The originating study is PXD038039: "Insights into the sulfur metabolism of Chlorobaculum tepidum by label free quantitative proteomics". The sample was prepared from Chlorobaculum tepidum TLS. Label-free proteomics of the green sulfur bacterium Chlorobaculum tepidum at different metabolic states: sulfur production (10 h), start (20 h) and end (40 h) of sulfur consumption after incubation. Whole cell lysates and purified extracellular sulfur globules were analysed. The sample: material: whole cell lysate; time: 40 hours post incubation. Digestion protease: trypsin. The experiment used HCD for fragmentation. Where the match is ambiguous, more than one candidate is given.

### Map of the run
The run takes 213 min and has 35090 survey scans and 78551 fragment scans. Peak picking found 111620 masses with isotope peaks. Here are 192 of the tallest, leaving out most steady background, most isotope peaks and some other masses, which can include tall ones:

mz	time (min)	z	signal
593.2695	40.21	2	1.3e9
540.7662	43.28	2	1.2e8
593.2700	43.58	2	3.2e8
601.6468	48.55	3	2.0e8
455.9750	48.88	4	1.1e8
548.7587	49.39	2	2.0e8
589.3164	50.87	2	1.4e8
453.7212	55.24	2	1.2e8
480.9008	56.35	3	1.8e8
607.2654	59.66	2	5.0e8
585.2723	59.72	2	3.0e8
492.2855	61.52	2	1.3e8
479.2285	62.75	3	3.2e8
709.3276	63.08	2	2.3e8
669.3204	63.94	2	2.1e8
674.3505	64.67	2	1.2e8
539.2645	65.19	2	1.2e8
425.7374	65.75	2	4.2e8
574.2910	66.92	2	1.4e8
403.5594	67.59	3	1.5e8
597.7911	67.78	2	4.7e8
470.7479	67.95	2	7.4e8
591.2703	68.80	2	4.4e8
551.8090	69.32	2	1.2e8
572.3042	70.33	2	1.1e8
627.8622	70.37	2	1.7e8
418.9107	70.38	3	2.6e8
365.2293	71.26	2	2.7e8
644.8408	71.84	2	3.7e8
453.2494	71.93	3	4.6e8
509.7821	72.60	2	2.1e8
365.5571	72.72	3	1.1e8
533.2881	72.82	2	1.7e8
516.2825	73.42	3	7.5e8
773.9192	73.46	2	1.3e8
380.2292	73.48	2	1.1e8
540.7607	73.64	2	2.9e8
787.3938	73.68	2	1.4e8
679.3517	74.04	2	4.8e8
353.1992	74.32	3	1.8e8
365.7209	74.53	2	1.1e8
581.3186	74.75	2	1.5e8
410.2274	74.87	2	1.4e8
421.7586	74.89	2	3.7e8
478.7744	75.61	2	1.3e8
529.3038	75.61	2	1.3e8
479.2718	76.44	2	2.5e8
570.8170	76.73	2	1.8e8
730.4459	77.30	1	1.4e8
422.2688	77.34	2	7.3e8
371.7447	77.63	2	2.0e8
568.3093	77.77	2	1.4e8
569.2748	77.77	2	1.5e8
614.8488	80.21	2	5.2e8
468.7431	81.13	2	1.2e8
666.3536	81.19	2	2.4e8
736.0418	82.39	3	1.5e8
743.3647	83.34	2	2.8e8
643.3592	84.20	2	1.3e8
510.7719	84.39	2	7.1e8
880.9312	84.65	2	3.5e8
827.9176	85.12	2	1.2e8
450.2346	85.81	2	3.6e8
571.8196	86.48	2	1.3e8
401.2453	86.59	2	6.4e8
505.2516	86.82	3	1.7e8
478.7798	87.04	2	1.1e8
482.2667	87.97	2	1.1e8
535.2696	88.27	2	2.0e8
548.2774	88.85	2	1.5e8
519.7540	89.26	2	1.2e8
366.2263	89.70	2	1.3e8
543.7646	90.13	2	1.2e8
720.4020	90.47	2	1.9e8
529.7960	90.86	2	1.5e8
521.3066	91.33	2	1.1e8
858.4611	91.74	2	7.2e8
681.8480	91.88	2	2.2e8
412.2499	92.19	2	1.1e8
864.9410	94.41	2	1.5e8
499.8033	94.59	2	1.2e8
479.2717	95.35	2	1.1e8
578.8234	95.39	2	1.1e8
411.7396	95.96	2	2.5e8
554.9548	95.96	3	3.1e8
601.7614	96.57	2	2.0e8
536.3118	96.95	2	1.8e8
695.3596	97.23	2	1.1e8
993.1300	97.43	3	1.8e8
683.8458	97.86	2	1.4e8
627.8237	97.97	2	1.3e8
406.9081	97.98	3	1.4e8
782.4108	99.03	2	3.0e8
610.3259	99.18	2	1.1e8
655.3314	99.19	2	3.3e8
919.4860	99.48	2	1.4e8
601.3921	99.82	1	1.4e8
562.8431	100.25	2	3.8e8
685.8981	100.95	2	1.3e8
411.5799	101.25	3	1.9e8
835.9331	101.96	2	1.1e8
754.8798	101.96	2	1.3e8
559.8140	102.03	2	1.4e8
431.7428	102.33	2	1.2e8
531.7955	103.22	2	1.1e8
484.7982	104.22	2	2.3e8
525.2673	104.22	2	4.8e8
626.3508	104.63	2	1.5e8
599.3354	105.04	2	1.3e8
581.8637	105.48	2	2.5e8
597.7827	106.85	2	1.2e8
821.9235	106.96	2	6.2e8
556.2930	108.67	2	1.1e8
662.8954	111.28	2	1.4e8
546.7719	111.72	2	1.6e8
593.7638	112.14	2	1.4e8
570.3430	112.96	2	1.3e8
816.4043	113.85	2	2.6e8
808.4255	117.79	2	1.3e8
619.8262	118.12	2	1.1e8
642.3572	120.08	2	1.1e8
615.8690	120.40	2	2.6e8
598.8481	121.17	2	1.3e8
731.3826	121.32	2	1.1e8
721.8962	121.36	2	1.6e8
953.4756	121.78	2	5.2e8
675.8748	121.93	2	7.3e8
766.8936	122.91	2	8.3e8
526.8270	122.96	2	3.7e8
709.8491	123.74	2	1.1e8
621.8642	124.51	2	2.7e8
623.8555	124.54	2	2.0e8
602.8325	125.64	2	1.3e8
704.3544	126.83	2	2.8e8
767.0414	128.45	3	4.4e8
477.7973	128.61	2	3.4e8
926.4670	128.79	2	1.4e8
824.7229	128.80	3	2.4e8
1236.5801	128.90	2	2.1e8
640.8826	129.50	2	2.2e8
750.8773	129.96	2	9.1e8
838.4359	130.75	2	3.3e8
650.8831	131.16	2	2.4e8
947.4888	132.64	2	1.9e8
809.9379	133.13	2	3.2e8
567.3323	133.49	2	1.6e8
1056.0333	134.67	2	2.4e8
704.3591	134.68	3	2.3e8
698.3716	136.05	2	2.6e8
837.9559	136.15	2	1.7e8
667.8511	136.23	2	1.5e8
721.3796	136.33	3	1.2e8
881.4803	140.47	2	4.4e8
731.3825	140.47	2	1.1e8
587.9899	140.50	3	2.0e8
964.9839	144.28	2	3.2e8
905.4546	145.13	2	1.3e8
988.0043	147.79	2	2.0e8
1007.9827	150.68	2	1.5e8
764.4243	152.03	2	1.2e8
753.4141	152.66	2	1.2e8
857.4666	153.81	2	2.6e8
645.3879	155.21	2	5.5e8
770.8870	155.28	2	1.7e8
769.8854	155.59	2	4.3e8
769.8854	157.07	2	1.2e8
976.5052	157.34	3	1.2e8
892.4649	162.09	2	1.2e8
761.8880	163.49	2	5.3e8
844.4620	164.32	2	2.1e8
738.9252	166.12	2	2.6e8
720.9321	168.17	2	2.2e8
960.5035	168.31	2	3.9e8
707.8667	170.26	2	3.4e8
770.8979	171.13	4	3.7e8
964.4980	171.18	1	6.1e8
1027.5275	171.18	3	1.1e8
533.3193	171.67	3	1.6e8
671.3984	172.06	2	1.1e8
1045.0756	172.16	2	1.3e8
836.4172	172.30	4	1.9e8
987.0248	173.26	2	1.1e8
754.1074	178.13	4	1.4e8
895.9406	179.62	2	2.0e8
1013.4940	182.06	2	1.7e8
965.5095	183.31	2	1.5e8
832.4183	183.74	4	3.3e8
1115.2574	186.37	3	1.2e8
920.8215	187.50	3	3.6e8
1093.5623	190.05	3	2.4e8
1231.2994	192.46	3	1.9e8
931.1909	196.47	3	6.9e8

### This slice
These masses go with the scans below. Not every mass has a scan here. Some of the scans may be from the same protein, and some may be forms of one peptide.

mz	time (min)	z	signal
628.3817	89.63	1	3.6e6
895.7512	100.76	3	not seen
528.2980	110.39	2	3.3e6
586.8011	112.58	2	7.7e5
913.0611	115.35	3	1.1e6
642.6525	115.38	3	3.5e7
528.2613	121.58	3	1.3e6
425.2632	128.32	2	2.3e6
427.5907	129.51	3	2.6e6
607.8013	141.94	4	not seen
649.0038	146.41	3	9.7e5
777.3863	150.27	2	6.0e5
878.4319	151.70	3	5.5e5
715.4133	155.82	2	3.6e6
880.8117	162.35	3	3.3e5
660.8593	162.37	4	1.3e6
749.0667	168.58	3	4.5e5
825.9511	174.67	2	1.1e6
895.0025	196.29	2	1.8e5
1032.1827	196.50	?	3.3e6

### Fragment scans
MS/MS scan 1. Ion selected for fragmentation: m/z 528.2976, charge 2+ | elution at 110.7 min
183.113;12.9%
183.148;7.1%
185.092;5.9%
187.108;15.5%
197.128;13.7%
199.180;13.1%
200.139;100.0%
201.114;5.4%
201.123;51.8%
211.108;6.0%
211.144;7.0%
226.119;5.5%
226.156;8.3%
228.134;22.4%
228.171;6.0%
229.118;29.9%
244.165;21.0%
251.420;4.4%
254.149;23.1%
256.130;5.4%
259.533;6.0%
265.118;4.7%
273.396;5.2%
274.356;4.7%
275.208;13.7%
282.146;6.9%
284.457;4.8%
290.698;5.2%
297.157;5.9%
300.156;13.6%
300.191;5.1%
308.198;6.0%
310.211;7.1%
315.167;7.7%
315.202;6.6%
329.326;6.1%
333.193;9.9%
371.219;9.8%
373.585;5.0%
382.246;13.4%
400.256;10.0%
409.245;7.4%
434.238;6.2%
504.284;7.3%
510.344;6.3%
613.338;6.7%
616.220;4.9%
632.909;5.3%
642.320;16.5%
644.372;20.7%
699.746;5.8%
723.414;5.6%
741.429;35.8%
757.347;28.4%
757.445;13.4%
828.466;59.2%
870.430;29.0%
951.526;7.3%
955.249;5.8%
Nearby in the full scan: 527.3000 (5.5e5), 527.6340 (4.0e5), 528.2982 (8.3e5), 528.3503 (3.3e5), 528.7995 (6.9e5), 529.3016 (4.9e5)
Best match: NISPPLTWK (prob. 0.99)
From: YbhB/YbcL family Raf kinase inhibitor-like protein (CT0600, Q8KET2)
Fragment assignments: [(200.139, "a2"), (211.108, "b2-NH3"), (228.134, "b2"), (282.146, "int. SPP"), (297.157, "b3-H2O"), (308.198, "int. PPL"), (315.167, "b3"), (333.193, "y2"), (371.219, "y6^2"), (409.245, "int. PPLT"), (434.238, "y3"), (644.372, "y5"), (723.414, "b7"), (741.429, "y6"), (828.466, "y7")]

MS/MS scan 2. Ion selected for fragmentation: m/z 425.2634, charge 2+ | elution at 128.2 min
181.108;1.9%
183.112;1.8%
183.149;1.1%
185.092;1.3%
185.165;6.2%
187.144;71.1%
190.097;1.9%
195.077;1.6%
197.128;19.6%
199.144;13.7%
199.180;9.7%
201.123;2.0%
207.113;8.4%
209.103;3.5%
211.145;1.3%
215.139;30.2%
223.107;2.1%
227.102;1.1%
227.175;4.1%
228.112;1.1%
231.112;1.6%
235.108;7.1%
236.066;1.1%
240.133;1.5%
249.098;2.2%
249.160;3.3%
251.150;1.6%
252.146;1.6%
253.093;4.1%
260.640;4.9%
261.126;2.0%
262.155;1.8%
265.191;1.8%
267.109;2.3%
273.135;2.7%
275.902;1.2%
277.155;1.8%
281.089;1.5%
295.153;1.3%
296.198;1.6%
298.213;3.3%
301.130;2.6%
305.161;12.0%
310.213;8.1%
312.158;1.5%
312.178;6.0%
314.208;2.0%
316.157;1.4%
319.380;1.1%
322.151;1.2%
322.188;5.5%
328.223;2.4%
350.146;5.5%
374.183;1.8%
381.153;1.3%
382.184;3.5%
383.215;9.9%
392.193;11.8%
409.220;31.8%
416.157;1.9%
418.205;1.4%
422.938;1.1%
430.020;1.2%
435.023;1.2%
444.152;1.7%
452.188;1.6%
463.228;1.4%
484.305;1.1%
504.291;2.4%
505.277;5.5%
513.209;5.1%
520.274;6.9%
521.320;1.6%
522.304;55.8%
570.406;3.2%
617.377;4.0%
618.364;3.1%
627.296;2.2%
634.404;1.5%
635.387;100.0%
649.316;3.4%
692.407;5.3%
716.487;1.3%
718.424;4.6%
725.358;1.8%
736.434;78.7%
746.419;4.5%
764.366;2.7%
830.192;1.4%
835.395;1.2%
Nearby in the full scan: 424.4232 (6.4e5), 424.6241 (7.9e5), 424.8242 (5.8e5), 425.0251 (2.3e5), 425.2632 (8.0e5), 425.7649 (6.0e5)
Best match: ITLLSFR (prob. 0.99)
From: Translocation and assembly module TamB C-terminal domain-containing protein (CT0208, Q8KFW2)
Fragment assignments: [(183.112, "int. LS-H2O"), (187.144, "a2"), (197.128, "b2-H2O"), (199.180, "int. LL-CO"), (201.123, "int. LS"), (207.113, "int. SF-CO"), (215.139, "b2"), (227.175, "int. LL"), (235.108, "int. SF"), (296.198, "int. LLS-H2O"), (305.161, "y2-NH3"), (310.213, "b3-H2O"), (314.208, "int. LLS"), (322.188, "y2"), (328.223, "b3"), (392.193, "y3-NH3"), (409.220, "y3"), (504.291, "y4-H2O"), (505.277, "y4-NH3"), (522.304, "y4"), (617.377, "y5-H2O"), (618.364, "y5-NH3"), (635.387, "y5"), (718.424, "y6-H2O"), (736.434, "y6")]

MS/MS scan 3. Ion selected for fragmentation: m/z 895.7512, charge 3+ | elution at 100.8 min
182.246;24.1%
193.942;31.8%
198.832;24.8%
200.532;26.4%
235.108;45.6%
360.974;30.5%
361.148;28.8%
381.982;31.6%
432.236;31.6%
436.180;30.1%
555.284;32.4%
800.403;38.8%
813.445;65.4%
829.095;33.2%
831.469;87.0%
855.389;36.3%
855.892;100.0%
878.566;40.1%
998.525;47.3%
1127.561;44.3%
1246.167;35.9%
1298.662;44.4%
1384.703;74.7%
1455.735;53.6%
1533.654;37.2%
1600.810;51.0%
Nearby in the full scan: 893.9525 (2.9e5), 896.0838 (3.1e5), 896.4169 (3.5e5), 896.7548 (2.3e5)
Best match: SGFSGSGSFNGTGSASGIENAHLETSVK (prob. 0.90)
From: Translocation and assembly module TamB C-terminal domain-containing protein (CT0208, Q8KFW2)
Fragment assignments: [(361.148, "b4-H2O"), (436.180, "b5"), (555.284, "y10-H2O^2"), (800.403, "y16^2"), (813.445, "y7"), (998.525, "y9"), (1127.561, "y10"), (1384.703, "y13"), (1455.735, "y14")]

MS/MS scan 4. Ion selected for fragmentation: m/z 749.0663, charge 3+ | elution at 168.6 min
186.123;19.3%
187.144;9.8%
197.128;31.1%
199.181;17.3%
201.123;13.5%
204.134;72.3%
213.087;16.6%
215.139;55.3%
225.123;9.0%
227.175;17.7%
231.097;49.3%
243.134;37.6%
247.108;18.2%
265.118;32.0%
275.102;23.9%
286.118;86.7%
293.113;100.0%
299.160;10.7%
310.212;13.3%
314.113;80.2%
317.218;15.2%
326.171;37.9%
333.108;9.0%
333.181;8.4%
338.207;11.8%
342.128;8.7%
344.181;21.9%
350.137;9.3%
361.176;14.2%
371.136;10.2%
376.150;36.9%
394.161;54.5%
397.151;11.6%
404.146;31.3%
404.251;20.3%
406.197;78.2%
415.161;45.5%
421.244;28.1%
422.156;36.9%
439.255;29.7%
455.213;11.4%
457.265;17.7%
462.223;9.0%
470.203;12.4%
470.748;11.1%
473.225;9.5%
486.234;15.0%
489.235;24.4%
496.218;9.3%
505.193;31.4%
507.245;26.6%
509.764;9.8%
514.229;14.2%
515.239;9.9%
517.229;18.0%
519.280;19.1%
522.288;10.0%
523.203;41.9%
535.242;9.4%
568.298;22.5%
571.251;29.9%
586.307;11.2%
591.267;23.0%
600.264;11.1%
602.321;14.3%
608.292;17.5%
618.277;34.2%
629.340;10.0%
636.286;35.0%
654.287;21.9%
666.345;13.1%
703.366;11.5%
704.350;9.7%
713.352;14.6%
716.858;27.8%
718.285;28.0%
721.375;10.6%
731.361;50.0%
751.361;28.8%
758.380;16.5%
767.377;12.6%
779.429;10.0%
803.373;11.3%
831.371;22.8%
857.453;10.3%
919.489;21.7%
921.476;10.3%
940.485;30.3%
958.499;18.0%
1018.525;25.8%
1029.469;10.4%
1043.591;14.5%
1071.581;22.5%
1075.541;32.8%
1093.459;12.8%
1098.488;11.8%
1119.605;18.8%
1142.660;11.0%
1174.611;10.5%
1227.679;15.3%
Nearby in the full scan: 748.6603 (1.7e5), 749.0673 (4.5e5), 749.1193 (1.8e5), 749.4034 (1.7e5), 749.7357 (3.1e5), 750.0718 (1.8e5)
Best match: LRFPDEVTLVGPGIFEEGAAK (prob. 0.90)
From: Translocation and assembly module TamB C-terminal domain-containing protein (CT0208, Q8KFW2)
Fragment assignments: [(201.123, "y2-NH3"), (470.748, "b8-H2O^2"), (509.764, "y10^2"), (629.340, "b5"), (751.361, "y7"), (758.380, "b6"), (857.453, "b7"), (921.476, "y9"), (940.485, "b8-H2O"), (958.499, "b8"), (1018.525, "y10"), (1043.591, "a9"), (1071.581, "b9"), (1075.541, "y11"), (1174.611, "y12"), (1227.679, "b11")]

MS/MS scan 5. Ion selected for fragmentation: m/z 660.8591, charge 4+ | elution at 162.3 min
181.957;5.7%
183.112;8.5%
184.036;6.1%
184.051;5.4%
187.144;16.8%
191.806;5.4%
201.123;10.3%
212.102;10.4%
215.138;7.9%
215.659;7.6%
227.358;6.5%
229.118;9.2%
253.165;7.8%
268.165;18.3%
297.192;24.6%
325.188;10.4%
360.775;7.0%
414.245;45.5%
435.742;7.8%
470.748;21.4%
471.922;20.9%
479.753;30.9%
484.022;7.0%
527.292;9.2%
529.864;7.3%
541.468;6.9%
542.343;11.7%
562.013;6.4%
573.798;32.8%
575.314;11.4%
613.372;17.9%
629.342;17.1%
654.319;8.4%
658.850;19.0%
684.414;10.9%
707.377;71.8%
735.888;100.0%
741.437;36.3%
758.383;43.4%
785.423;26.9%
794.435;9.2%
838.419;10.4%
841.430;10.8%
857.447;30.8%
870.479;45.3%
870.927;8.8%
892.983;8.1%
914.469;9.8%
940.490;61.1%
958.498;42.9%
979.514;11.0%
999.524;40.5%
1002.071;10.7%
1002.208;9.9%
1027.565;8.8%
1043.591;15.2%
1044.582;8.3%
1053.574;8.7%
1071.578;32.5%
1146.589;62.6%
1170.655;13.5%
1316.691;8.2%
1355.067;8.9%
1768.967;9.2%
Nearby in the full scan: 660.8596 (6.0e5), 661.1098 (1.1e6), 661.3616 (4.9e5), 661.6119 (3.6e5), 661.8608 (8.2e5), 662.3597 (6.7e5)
Relative to scan 4, the neutral mass is about 395.23 Da heavier. The peaks in common include scan 4's b5, b6, b7, b8 and b9. Moved by the same mass, divided by the ion's charge: scan 4's y7 to 1146.589 (y11 here), y9 to 1316.691 (y13 here), y10^2 to 707.377 (y14^2 here).
Best match: LRFPDEVTLVGPGIFEEGAAKPAAR (prob. 0.99)
From: Translocation and assembly module TamB C-terminal domain-containing protein (CT0208, Q8KFW2)
Fragment assignments: [(183.112, "int. VT-H2O"), (187.144, "int. TL-CO"), (201.123, "int. VT"), (212.102, "int. GPG"), (215.138, "int. TL"), (229.118, "int. EV"), (253.165, "b2-NH3"), (268.165, "int. PGI"), (297.192, "int. AKP"), (325.188, "int. GPGI"), (414.245, "y4"), (435.742, "y9^2"), (470.748, "b8-H2O^2"), (471.922, "y14^3"), (479.753, "b8^2"), (527.292, "b9-H2O^2"), (542.343, "y5"), (573.798, "y11^2"), (613.372, "y6"), (629.342, "b5"), (658.850, "y13^2"), (684.414, "y7"), (707.377, "y14^2"), (735.888, "y15^2"), (741.437, "y8"), (758.383, "b6"), (785.423, "y16^2"), (857.447, "b7"), (870.479, "y9"), (940.490, "b8-H2O"), (958.498, "b8"), (999.524, "y10"), (1043.591, "a9"), (1053.574, "b9-H2O"), (1071.578, "b9"), (1146.589, "y11"), (1170.655, "b10"), (1316.691, "y13")]

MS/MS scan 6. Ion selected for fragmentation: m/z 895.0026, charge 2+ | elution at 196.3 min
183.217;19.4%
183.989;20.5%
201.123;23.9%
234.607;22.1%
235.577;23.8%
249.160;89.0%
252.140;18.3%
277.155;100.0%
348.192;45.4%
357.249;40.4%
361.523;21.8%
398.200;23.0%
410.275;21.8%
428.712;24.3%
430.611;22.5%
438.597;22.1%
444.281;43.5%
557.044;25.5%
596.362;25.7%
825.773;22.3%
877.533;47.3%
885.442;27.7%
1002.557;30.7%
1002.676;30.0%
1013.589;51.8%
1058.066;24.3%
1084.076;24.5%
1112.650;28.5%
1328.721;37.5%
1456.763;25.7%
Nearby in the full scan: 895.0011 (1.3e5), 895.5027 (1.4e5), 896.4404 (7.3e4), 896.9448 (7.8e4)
Best match: LYALDTVIDDLLSPLK (prob. 0.90)
From: YbhB/YbcL family Raf kinase inhibitor-like protein (CT0600, Q8KET2)
Fragment assignments: [(201.123, "int. TV"), (249.160, "a2"), (277.155, "b2"), (348.192, "b3"), (357.249, "y3"), (444.281, "y4"), (1013.589, "y9"), (1112.650, "y10"), (1328.721, "y12")]

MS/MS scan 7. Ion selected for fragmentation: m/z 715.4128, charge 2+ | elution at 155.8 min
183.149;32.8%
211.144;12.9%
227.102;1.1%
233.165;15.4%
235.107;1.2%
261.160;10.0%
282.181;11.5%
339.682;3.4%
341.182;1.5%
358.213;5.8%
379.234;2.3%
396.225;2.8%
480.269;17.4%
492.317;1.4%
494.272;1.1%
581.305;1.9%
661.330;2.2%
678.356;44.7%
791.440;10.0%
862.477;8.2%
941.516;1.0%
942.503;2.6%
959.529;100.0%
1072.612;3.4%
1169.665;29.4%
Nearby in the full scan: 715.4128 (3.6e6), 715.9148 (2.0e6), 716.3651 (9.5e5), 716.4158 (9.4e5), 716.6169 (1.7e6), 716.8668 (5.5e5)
Best match: FIPIPALPSGVYR (prob. 0.99)
From: Translocation and assembly module TamB C-terminal domain-containing protein (CT0208, Q8KFW2)
Fragment assignments: [(183.149, "int. IP-CO"), (211.144, "int. IP"), (233.165, "a2"), (261.160, "b2"), (282.181, "int. IPA"), (339.682, "y6^2"), (341.182, "int. PSGV"), (358.213, "b3"), (379.234, "int. PIPA"), (396.225, "y7^2"), (480.269, "y9^2"), (492.317, "int. PIPAL"), (494.272, "y4"), (581.305, "y5"), (661.330, "y6-NH3"), (678.356, "y6"), (791.440, "y7"), (862.477, "y8"), (941.516, "y9-H2O"), (942.503, "y9-NH3"), (959.529, "y9"), (1072.612, "y10"), (1169.665, "y11")]

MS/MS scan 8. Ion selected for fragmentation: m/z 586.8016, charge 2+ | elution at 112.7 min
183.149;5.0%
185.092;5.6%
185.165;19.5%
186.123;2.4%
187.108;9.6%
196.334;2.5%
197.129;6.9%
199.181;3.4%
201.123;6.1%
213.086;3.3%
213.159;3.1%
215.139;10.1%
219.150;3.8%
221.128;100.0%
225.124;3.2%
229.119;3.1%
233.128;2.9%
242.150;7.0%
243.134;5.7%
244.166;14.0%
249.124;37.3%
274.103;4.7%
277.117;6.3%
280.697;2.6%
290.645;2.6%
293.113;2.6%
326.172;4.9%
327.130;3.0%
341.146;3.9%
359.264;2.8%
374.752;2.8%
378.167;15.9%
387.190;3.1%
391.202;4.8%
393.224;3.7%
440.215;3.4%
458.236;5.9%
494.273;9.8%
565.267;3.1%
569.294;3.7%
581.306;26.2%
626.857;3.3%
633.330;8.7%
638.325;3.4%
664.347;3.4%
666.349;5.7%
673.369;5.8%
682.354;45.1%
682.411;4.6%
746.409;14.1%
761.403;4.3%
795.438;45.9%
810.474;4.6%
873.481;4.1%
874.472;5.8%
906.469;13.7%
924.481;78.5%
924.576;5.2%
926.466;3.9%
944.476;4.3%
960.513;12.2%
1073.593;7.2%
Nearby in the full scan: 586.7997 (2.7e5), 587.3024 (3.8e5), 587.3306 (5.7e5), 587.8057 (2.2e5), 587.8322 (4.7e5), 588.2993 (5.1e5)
Best match: TFELTSTAFR (prob. 0.99)
From: YbhB/YbcL family Raf kinase inhibitor-like protein (CT0600, Q8KET2)
Fragment assignments: [(197.129, "int. LT-H2O"), (215.139, "int. LT"), (221.128, "a2"), (225.124, "int. EL-H2O"), (243.134, "int. EL"), (249.124, "b2"), (277.117, "int. FE"), (378.167, "b3"), (393.224, "y3"), (494.273, "y4"), (581.306, "y5"), (664.347, "y6-H2O"), (682.354, "y6"), (795.438, "y7"), (906.469, "y8-H2O"), (924.481, "y8")]

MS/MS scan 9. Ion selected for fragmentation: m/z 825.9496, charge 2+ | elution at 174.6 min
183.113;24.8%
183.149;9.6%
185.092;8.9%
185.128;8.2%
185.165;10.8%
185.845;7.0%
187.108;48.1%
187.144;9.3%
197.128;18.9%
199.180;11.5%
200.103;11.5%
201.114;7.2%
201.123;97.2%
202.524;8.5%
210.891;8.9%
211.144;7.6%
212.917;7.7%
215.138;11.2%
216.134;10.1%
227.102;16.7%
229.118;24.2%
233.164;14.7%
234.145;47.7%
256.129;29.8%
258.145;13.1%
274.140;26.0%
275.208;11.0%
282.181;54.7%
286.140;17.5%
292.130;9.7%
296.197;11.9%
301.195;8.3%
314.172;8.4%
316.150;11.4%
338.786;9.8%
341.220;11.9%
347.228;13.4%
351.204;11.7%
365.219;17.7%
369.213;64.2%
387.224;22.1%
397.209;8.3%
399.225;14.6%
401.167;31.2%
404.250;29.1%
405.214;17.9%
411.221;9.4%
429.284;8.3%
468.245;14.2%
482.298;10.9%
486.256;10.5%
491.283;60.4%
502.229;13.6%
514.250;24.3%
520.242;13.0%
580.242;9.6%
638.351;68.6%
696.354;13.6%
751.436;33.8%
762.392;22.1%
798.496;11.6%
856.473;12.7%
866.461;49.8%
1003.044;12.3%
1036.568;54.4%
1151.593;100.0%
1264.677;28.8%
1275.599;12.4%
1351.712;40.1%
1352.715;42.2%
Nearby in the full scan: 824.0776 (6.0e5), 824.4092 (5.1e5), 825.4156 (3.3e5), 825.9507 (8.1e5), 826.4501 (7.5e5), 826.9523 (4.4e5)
Best match: LSVSIDGLDIFSGISK (prob. 0.99)
From: Translocation and assembly module TamB C-terminal domain-containing protein (CT0208, Q8KFW2)
Fragment assignments: [(183.113, "b2-H2O"), (187.108, "int. SV"), (201.123, "b2"), (216.134, "y2-H2O"), (229.118, "int. ID"), (234.145, "y2"), (256.129, "int. SVS-H2O"), (258.145, "int. SGI"), (274.140, "int. SVS"), (282.181, "b3-H2O"), (286.140, "int. IDG"), (292.130, "int. FSG"), (316.150, "int. SID"), (347.228, "y3"), (369.213, "b4-H2O"), (387.224, "b4"), (399.225, "int. IDGL"), (401.167, "int. DGLD"), (404.250, "y4"), (405.214, "int. IFSG"), (482.298, "b5-H2O"), (491.283, "y5"), (638.351, "y6"), (751.436, "y7"), (866.461, "y8"), (1036.568, "y10"), (1151.593, "y11"), (1264.677, "y12"), (1351.712, "y13"), (1352.715, "y13 M+1")]

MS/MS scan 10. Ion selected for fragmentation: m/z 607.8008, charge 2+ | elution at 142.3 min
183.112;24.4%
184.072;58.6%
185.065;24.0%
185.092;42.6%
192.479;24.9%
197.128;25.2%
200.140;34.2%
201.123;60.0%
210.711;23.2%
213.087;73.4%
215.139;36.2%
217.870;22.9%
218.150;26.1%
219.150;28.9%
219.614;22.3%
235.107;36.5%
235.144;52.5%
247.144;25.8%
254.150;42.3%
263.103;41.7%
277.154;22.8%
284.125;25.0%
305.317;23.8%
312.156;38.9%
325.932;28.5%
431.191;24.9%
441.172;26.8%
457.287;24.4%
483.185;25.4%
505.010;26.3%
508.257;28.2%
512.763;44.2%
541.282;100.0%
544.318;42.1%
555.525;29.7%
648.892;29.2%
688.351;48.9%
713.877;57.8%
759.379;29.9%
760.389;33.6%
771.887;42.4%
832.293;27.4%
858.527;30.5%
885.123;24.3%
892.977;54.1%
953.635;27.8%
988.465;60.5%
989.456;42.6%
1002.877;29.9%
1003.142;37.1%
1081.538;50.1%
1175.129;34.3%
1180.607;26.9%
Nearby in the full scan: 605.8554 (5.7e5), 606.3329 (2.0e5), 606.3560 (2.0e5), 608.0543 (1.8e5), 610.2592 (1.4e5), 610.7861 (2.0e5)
Best match: no confident match
Several fragments fit a peptide of similar m/z: NNPDVFSLDFVVGHDEVSPGRK (4+, m/z 607.80): b4 441.172, y4 457.287, y5 544.318, y10 1081.538, y11 1180.607

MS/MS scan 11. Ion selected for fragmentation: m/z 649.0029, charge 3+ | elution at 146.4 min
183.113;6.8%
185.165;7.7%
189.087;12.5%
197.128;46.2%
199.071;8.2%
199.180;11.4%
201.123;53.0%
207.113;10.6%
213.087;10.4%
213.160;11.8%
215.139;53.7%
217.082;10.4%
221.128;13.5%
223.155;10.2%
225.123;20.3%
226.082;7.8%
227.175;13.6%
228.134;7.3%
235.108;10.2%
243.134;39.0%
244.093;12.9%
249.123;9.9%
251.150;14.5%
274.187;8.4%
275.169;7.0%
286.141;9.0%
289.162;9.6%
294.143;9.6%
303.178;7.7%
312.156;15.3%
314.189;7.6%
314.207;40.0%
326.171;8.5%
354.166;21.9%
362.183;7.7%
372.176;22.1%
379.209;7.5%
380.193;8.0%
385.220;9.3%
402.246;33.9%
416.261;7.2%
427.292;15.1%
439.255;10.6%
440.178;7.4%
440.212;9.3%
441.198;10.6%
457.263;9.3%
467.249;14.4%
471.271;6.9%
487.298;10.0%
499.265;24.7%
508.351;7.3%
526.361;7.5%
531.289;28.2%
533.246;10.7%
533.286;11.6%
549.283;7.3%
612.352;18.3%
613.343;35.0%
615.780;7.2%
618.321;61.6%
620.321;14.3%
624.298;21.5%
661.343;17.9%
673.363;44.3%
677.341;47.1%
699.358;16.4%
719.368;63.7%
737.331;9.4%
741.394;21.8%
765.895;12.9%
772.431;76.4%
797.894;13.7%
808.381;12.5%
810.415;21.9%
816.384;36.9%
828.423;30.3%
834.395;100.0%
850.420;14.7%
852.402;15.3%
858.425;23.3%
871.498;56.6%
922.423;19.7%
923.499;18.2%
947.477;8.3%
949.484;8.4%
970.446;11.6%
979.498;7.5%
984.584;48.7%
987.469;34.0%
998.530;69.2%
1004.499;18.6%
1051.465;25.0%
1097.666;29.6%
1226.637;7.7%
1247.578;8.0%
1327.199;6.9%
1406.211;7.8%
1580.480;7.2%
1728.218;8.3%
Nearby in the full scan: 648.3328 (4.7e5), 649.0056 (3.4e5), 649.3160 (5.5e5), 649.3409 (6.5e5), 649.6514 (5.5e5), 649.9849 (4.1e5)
Best match: TFIHIESLGIDTSELNR (prob. 0.99)
From: Translocation and assembly module TamB C-terminal domain-containing protein (CT0208, Q8KFW2)
Fragment assignments: [(221.128, "a2"), (249.123, "b2"), (286.141, "int. GID"), (289.162, "y2"), (362.183, "int. HIE-H2O"), (380.193, "int. HIE"), (385.220, "y3-NH3"), (402.246, "y3"), (471.271, "a4"), (499.265, "b4"), (531.289, "y4"), (612.352, "b5"), (618.321, "y5"), (719.368, "y6"), (741.394, "b6"), (810.415, "b7-H2O"), (816.384, "y7-H2O"), (828.423, "b7"), (834.395, "y7"), (923.499, "b8-H2O"), (947.477, "y8"), (987.469, "y9-NH3"), (998.530, "b9"), (1004.499, "y9"), (1226.637, "b11")]

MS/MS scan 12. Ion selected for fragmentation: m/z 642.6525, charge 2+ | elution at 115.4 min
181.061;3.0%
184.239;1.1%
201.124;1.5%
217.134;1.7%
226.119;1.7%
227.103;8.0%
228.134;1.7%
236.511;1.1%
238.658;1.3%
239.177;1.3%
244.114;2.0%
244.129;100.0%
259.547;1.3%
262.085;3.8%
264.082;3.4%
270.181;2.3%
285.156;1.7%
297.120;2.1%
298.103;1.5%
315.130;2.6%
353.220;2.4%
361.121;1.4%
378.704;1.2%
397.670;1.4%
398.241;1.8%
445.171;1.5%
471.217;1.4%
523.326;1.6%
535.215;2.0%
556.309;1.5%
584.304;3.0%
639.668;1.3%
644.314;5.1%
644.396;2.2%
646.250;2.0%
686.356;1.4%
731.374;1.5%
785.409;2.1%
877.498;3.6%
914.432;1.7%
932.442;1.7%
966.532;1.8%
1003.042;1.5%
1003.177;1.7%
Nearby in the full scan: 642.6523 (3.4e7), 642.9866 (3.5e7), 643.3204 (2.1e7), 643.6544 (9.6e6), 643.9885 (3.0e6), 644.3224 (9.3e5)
Best match: none found

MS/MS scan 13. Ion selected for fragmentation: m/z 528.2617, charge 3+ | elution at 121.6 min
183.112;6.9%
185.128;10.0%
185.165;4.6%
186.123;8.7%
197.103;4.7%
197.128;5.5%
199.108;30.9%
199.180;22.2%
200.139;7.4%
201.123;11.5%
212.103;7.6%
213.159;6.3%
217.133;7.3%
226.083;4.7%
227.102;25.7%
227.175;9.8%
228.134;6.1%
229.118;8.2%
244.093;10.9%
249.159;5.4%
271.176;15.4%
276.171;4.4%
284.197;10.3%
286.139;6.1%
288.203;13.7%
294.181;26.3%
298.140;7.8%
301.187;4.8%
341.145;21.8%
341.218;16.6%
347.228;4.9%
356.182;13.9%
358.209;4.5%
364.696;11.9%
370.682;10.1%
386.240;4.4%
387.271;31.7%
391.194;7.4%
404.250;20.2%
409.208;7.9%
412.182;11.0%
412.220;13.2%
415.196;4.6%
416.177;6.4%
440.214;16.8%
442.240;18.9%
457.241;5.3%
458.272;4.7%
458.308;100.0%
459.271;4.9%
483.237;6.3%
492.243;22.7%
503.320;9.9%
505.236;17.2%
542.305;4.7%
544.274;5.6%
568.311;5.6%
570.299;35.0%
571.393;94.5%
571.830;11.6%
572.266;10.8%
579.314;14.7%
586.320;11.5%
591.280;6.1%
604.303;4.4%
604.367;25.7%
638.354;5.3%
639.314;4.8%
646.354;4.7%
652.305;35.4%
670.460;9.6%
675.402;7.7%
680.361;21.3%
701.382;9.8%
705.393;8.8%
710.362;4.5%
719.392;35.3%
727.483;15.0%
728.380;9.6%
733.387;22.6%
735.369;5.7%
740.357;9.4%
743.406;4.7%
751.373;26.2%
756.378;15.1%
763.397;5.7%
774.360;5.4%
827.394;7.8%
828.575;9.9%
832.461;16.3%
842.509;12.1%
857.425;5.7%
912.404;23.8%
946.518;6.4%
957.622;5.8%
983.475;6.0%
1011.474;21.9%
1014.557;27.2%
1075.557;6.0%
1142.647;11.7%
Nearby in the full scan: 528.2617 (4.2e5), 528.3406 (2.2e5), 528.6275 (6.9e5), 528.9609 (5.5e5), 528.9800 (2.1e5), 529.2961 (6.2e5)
Best match: GRLDQWM[Oxidation]TGIDFK (prob. 0.90)
From: Translocation and assembly module TamB C-terminal domain-containing protein (CT0208, Q8KFW2)
Fragment assignments: [(197.103, "b2-NH3"), (276.171, "y2-H2O"), (294.181, "y2"), (391.194, "y3-H2O"), (409.208, "y3"), (442.240, "b4"), (542.305, "a5"), (570.299, "b5"), (579.314, "y5"), (680.361, "y6"), (728.380, "a6"), (756.378, "b6"), (763.397, "y7-CH4SO"), (827.394, "y7")]

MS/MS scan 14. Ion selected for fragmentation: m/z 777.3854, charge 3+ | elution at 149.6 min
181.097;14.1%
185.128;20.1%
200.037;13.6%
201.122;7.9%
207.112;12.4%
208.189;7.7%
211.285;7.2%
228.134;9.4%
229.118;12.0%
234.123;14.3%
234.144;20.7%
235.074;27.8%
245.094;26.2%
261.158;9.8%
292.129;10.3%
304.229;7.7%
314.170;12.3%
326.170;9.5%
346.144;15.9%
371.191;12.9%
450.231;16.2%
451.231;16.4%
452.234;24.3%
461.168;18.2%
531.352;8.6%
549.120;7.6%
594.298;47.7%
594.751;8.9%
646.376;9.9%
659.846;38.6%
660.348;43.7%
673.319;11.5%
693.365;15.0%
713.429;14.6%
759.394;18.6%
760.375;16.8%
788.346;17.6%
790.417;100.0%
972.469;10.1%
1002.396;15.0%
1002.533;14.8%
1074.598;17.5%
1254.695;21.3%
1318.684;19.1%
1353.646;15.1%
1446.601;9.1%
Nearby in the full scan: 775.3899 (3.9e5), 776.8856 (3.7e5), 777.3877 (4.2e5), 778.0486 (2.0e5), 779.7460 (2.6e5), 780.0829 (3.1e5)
Best match: no reliable match
Several fragments fit a peptide of similar m/z: AIETSLHWQETGWPVTFGNR (3+, m/z 777.05): b2 185.128, b3 314.170, y5 594.298, y6 693.365, y7 790.417, b12 1353.646

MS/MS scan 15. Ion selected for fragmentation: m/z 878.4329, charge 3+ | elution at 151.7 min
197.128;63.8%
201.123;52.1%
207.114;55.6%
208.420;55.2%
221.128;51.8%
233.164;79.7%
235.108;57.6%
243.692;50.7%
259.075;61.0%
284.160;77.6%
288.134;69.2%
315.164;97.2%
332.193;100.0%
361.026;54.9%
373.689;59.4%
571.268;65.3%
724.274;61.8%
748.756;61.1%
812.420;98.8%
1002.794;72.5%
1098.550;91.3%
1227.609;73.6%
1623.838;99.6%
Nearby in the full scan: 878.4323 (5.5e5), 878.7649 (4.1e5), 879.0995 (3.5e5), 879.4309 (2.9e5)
Best match: GTFSDLEM[Oxidation]LPVSIEHDGSSVALQGK (prob. 0.60)
From: Translocation and assembly module TamB C-terminal domain-containing protein (CT0208, Q8KFW2), if the peptide is right
Fragment assignments: [(284.160, "int. PVS"), (288.134, "b3-H2O"), (315.164, "y3-NH3"), (332.193, "y3"), (812.420, "y16^2"), (1098.550, "y11"), (1227.609, "y12"), (1623.838, "y16")]

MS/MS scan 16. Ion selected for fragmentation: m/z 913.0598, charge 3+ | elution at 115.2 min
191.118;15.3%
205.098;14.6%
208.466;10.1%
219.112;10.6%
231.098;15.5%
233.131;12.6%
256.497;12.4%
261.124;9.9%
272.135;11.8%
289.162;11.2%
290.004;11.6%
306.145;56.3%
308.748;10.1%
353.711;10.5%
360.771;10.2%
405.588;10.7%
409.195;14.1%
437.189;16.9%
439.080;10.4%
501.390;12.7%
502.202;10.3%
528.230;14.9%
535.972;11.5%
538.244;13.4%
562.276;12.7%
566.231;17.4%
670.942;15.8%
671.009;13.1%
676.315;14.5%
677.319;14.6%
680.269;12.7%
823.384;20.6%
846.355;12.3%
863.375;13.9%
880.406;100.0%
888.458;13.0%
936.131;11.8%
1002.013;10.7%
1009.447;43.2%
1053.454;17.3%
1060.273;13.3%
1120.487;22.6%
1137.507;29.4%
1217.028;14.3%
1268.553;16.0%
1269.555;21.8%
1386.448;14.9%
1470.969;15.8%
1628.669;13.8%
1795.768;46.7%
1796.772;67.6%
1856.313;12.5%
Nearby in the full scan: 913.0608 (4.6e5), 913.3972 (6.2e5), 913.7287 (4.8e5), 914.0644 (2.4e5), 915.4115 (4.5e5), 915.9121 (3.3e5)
Best match: TGFAEGAGNHPAETEMQEGFNSWNR (prob. 0.90)
From: YbhB/YbcL family Raf kinase inhibitor-like protein (CT0600, Q8KET2)
Fragment assignments: [(191.118, "int. FA-CO"), (205.098, "int. GF"), (219.112, "int. FA"), (231.098, "int. ET"), (272.135, "y2-NH3"), (289.162, "y2"), (306.145, "b3"), (502.202, "int. NSWN"), (528.230, "int. PAETE"), (562.276, "y4"), (676.315, "y5"), (823.384, "y6"), (863.375, "y7-NH3"), (880.406, "y7"), (1009.447, "y8"), (1120.487, "y9-NH3"), (1137.507, "y9"), (1268.553, "y10"), (1269.555, "y10 M+1"), (1795.768, "y15"), (1796.772, "y15 M+1")]

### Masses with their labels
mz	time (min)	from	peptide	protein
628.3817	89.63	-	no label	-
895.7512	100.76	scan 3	SGFSGSGSFNGTGSASGIENAHLETSVK	Translocation and assembly module TamB C-terminal domain-containing protein (Q8KFW2)
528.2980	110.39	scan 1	NISPPLTWK	YbhB/YbcL family Raf kinase inhibitor-like protein (Q8KET2)
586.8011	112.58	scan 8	TFELTSTAFR	YbhB/YbcL family Raf kinase inhibitor-like protein (Q8KET2)
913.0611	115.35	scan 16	TGFAEGAGNHPAETEMQEGFNSWNR	YbhB/YbcL family Raf kinase inhibitor-like protein (Q8KET2)
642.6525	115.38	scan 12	no label	-
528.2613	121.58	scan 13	GRLDQWM[Oxidation]TGIDFK	Translocation and assembly module TamB C-terminal domain-containing protein (Q8KFW2)
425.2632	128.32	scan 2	ITLLSFR	Translocation and assembly module TamB C-terminal domain-containing protein (Q8KFW2)
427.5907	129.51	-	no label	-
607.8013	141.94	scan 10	no label	-
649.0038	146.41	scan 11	TFIHIESLGIDTSELNR	Translocation and assembly module TamB C-terminal domain-containing protein (Q8KFW2)
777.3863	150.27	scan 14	no label	-
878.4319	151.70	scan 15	GTFSDLEM[Oxidation]LPVSIEHDGSSVALQGK (uncertain)	Translocation and assembly module TamB C-terminal domain-containing protein (Q8KFW2), if the peptide is right
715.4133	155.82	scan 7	FIPIPALPSGVYR	Translocation and assembly module TamB C-terminal domain-containing protein (Q8KFW2)
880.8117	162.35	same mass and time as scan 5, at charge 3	LRFPDEVTLVGPGIFEEGAAKPAAR	Translocation and assembly module TamB C-terminal domain-containing protein (Q8KFW2)
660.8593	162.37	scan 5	LRFPDEVTLVGPGIFEEGAAKPAAR	Translocation and assembly module TamB C-terminal domain-containing protein (Q8KFW2)
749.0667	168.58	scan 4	LRFPDEVTLVGPGIFEEGAAK	Translocation and assembly module TamB C-terminal domain-containing protein (Q8KFW2)
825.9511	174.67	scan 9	LSVSIDGLDIFSGISK	Translocation and assembly module TamB C-terminal domain-containing protein (Q8KFW2)
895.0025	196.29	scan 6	LYALDTVIDDLLSPLK	YbhB/YbcL family Raf kinase inhibitor-like protein (Q8KET2)
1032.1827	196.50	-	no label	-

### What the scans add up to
- Scans 1, 6, 8 and 16: 4 peptides of YbhB/YbcL family Raf kinase inhibitor-like protein (CT0600, Q8KET2). These scans cover residues 34-43, 58-66, 107-131 and 150-165 of its 191 residues.
- Scans 2, 3, 4, 5, 7, 9, 11 and 13: 8 peptides of Translocation and assembly module TamB C-terminal domain-containing protein (CT0208, Q8KFW2). These scans cover residues 62-86, 104-110, 240-255, 263-292, 376-388 and 432-459 of its 1505 residues. Scan 15 may belong here too.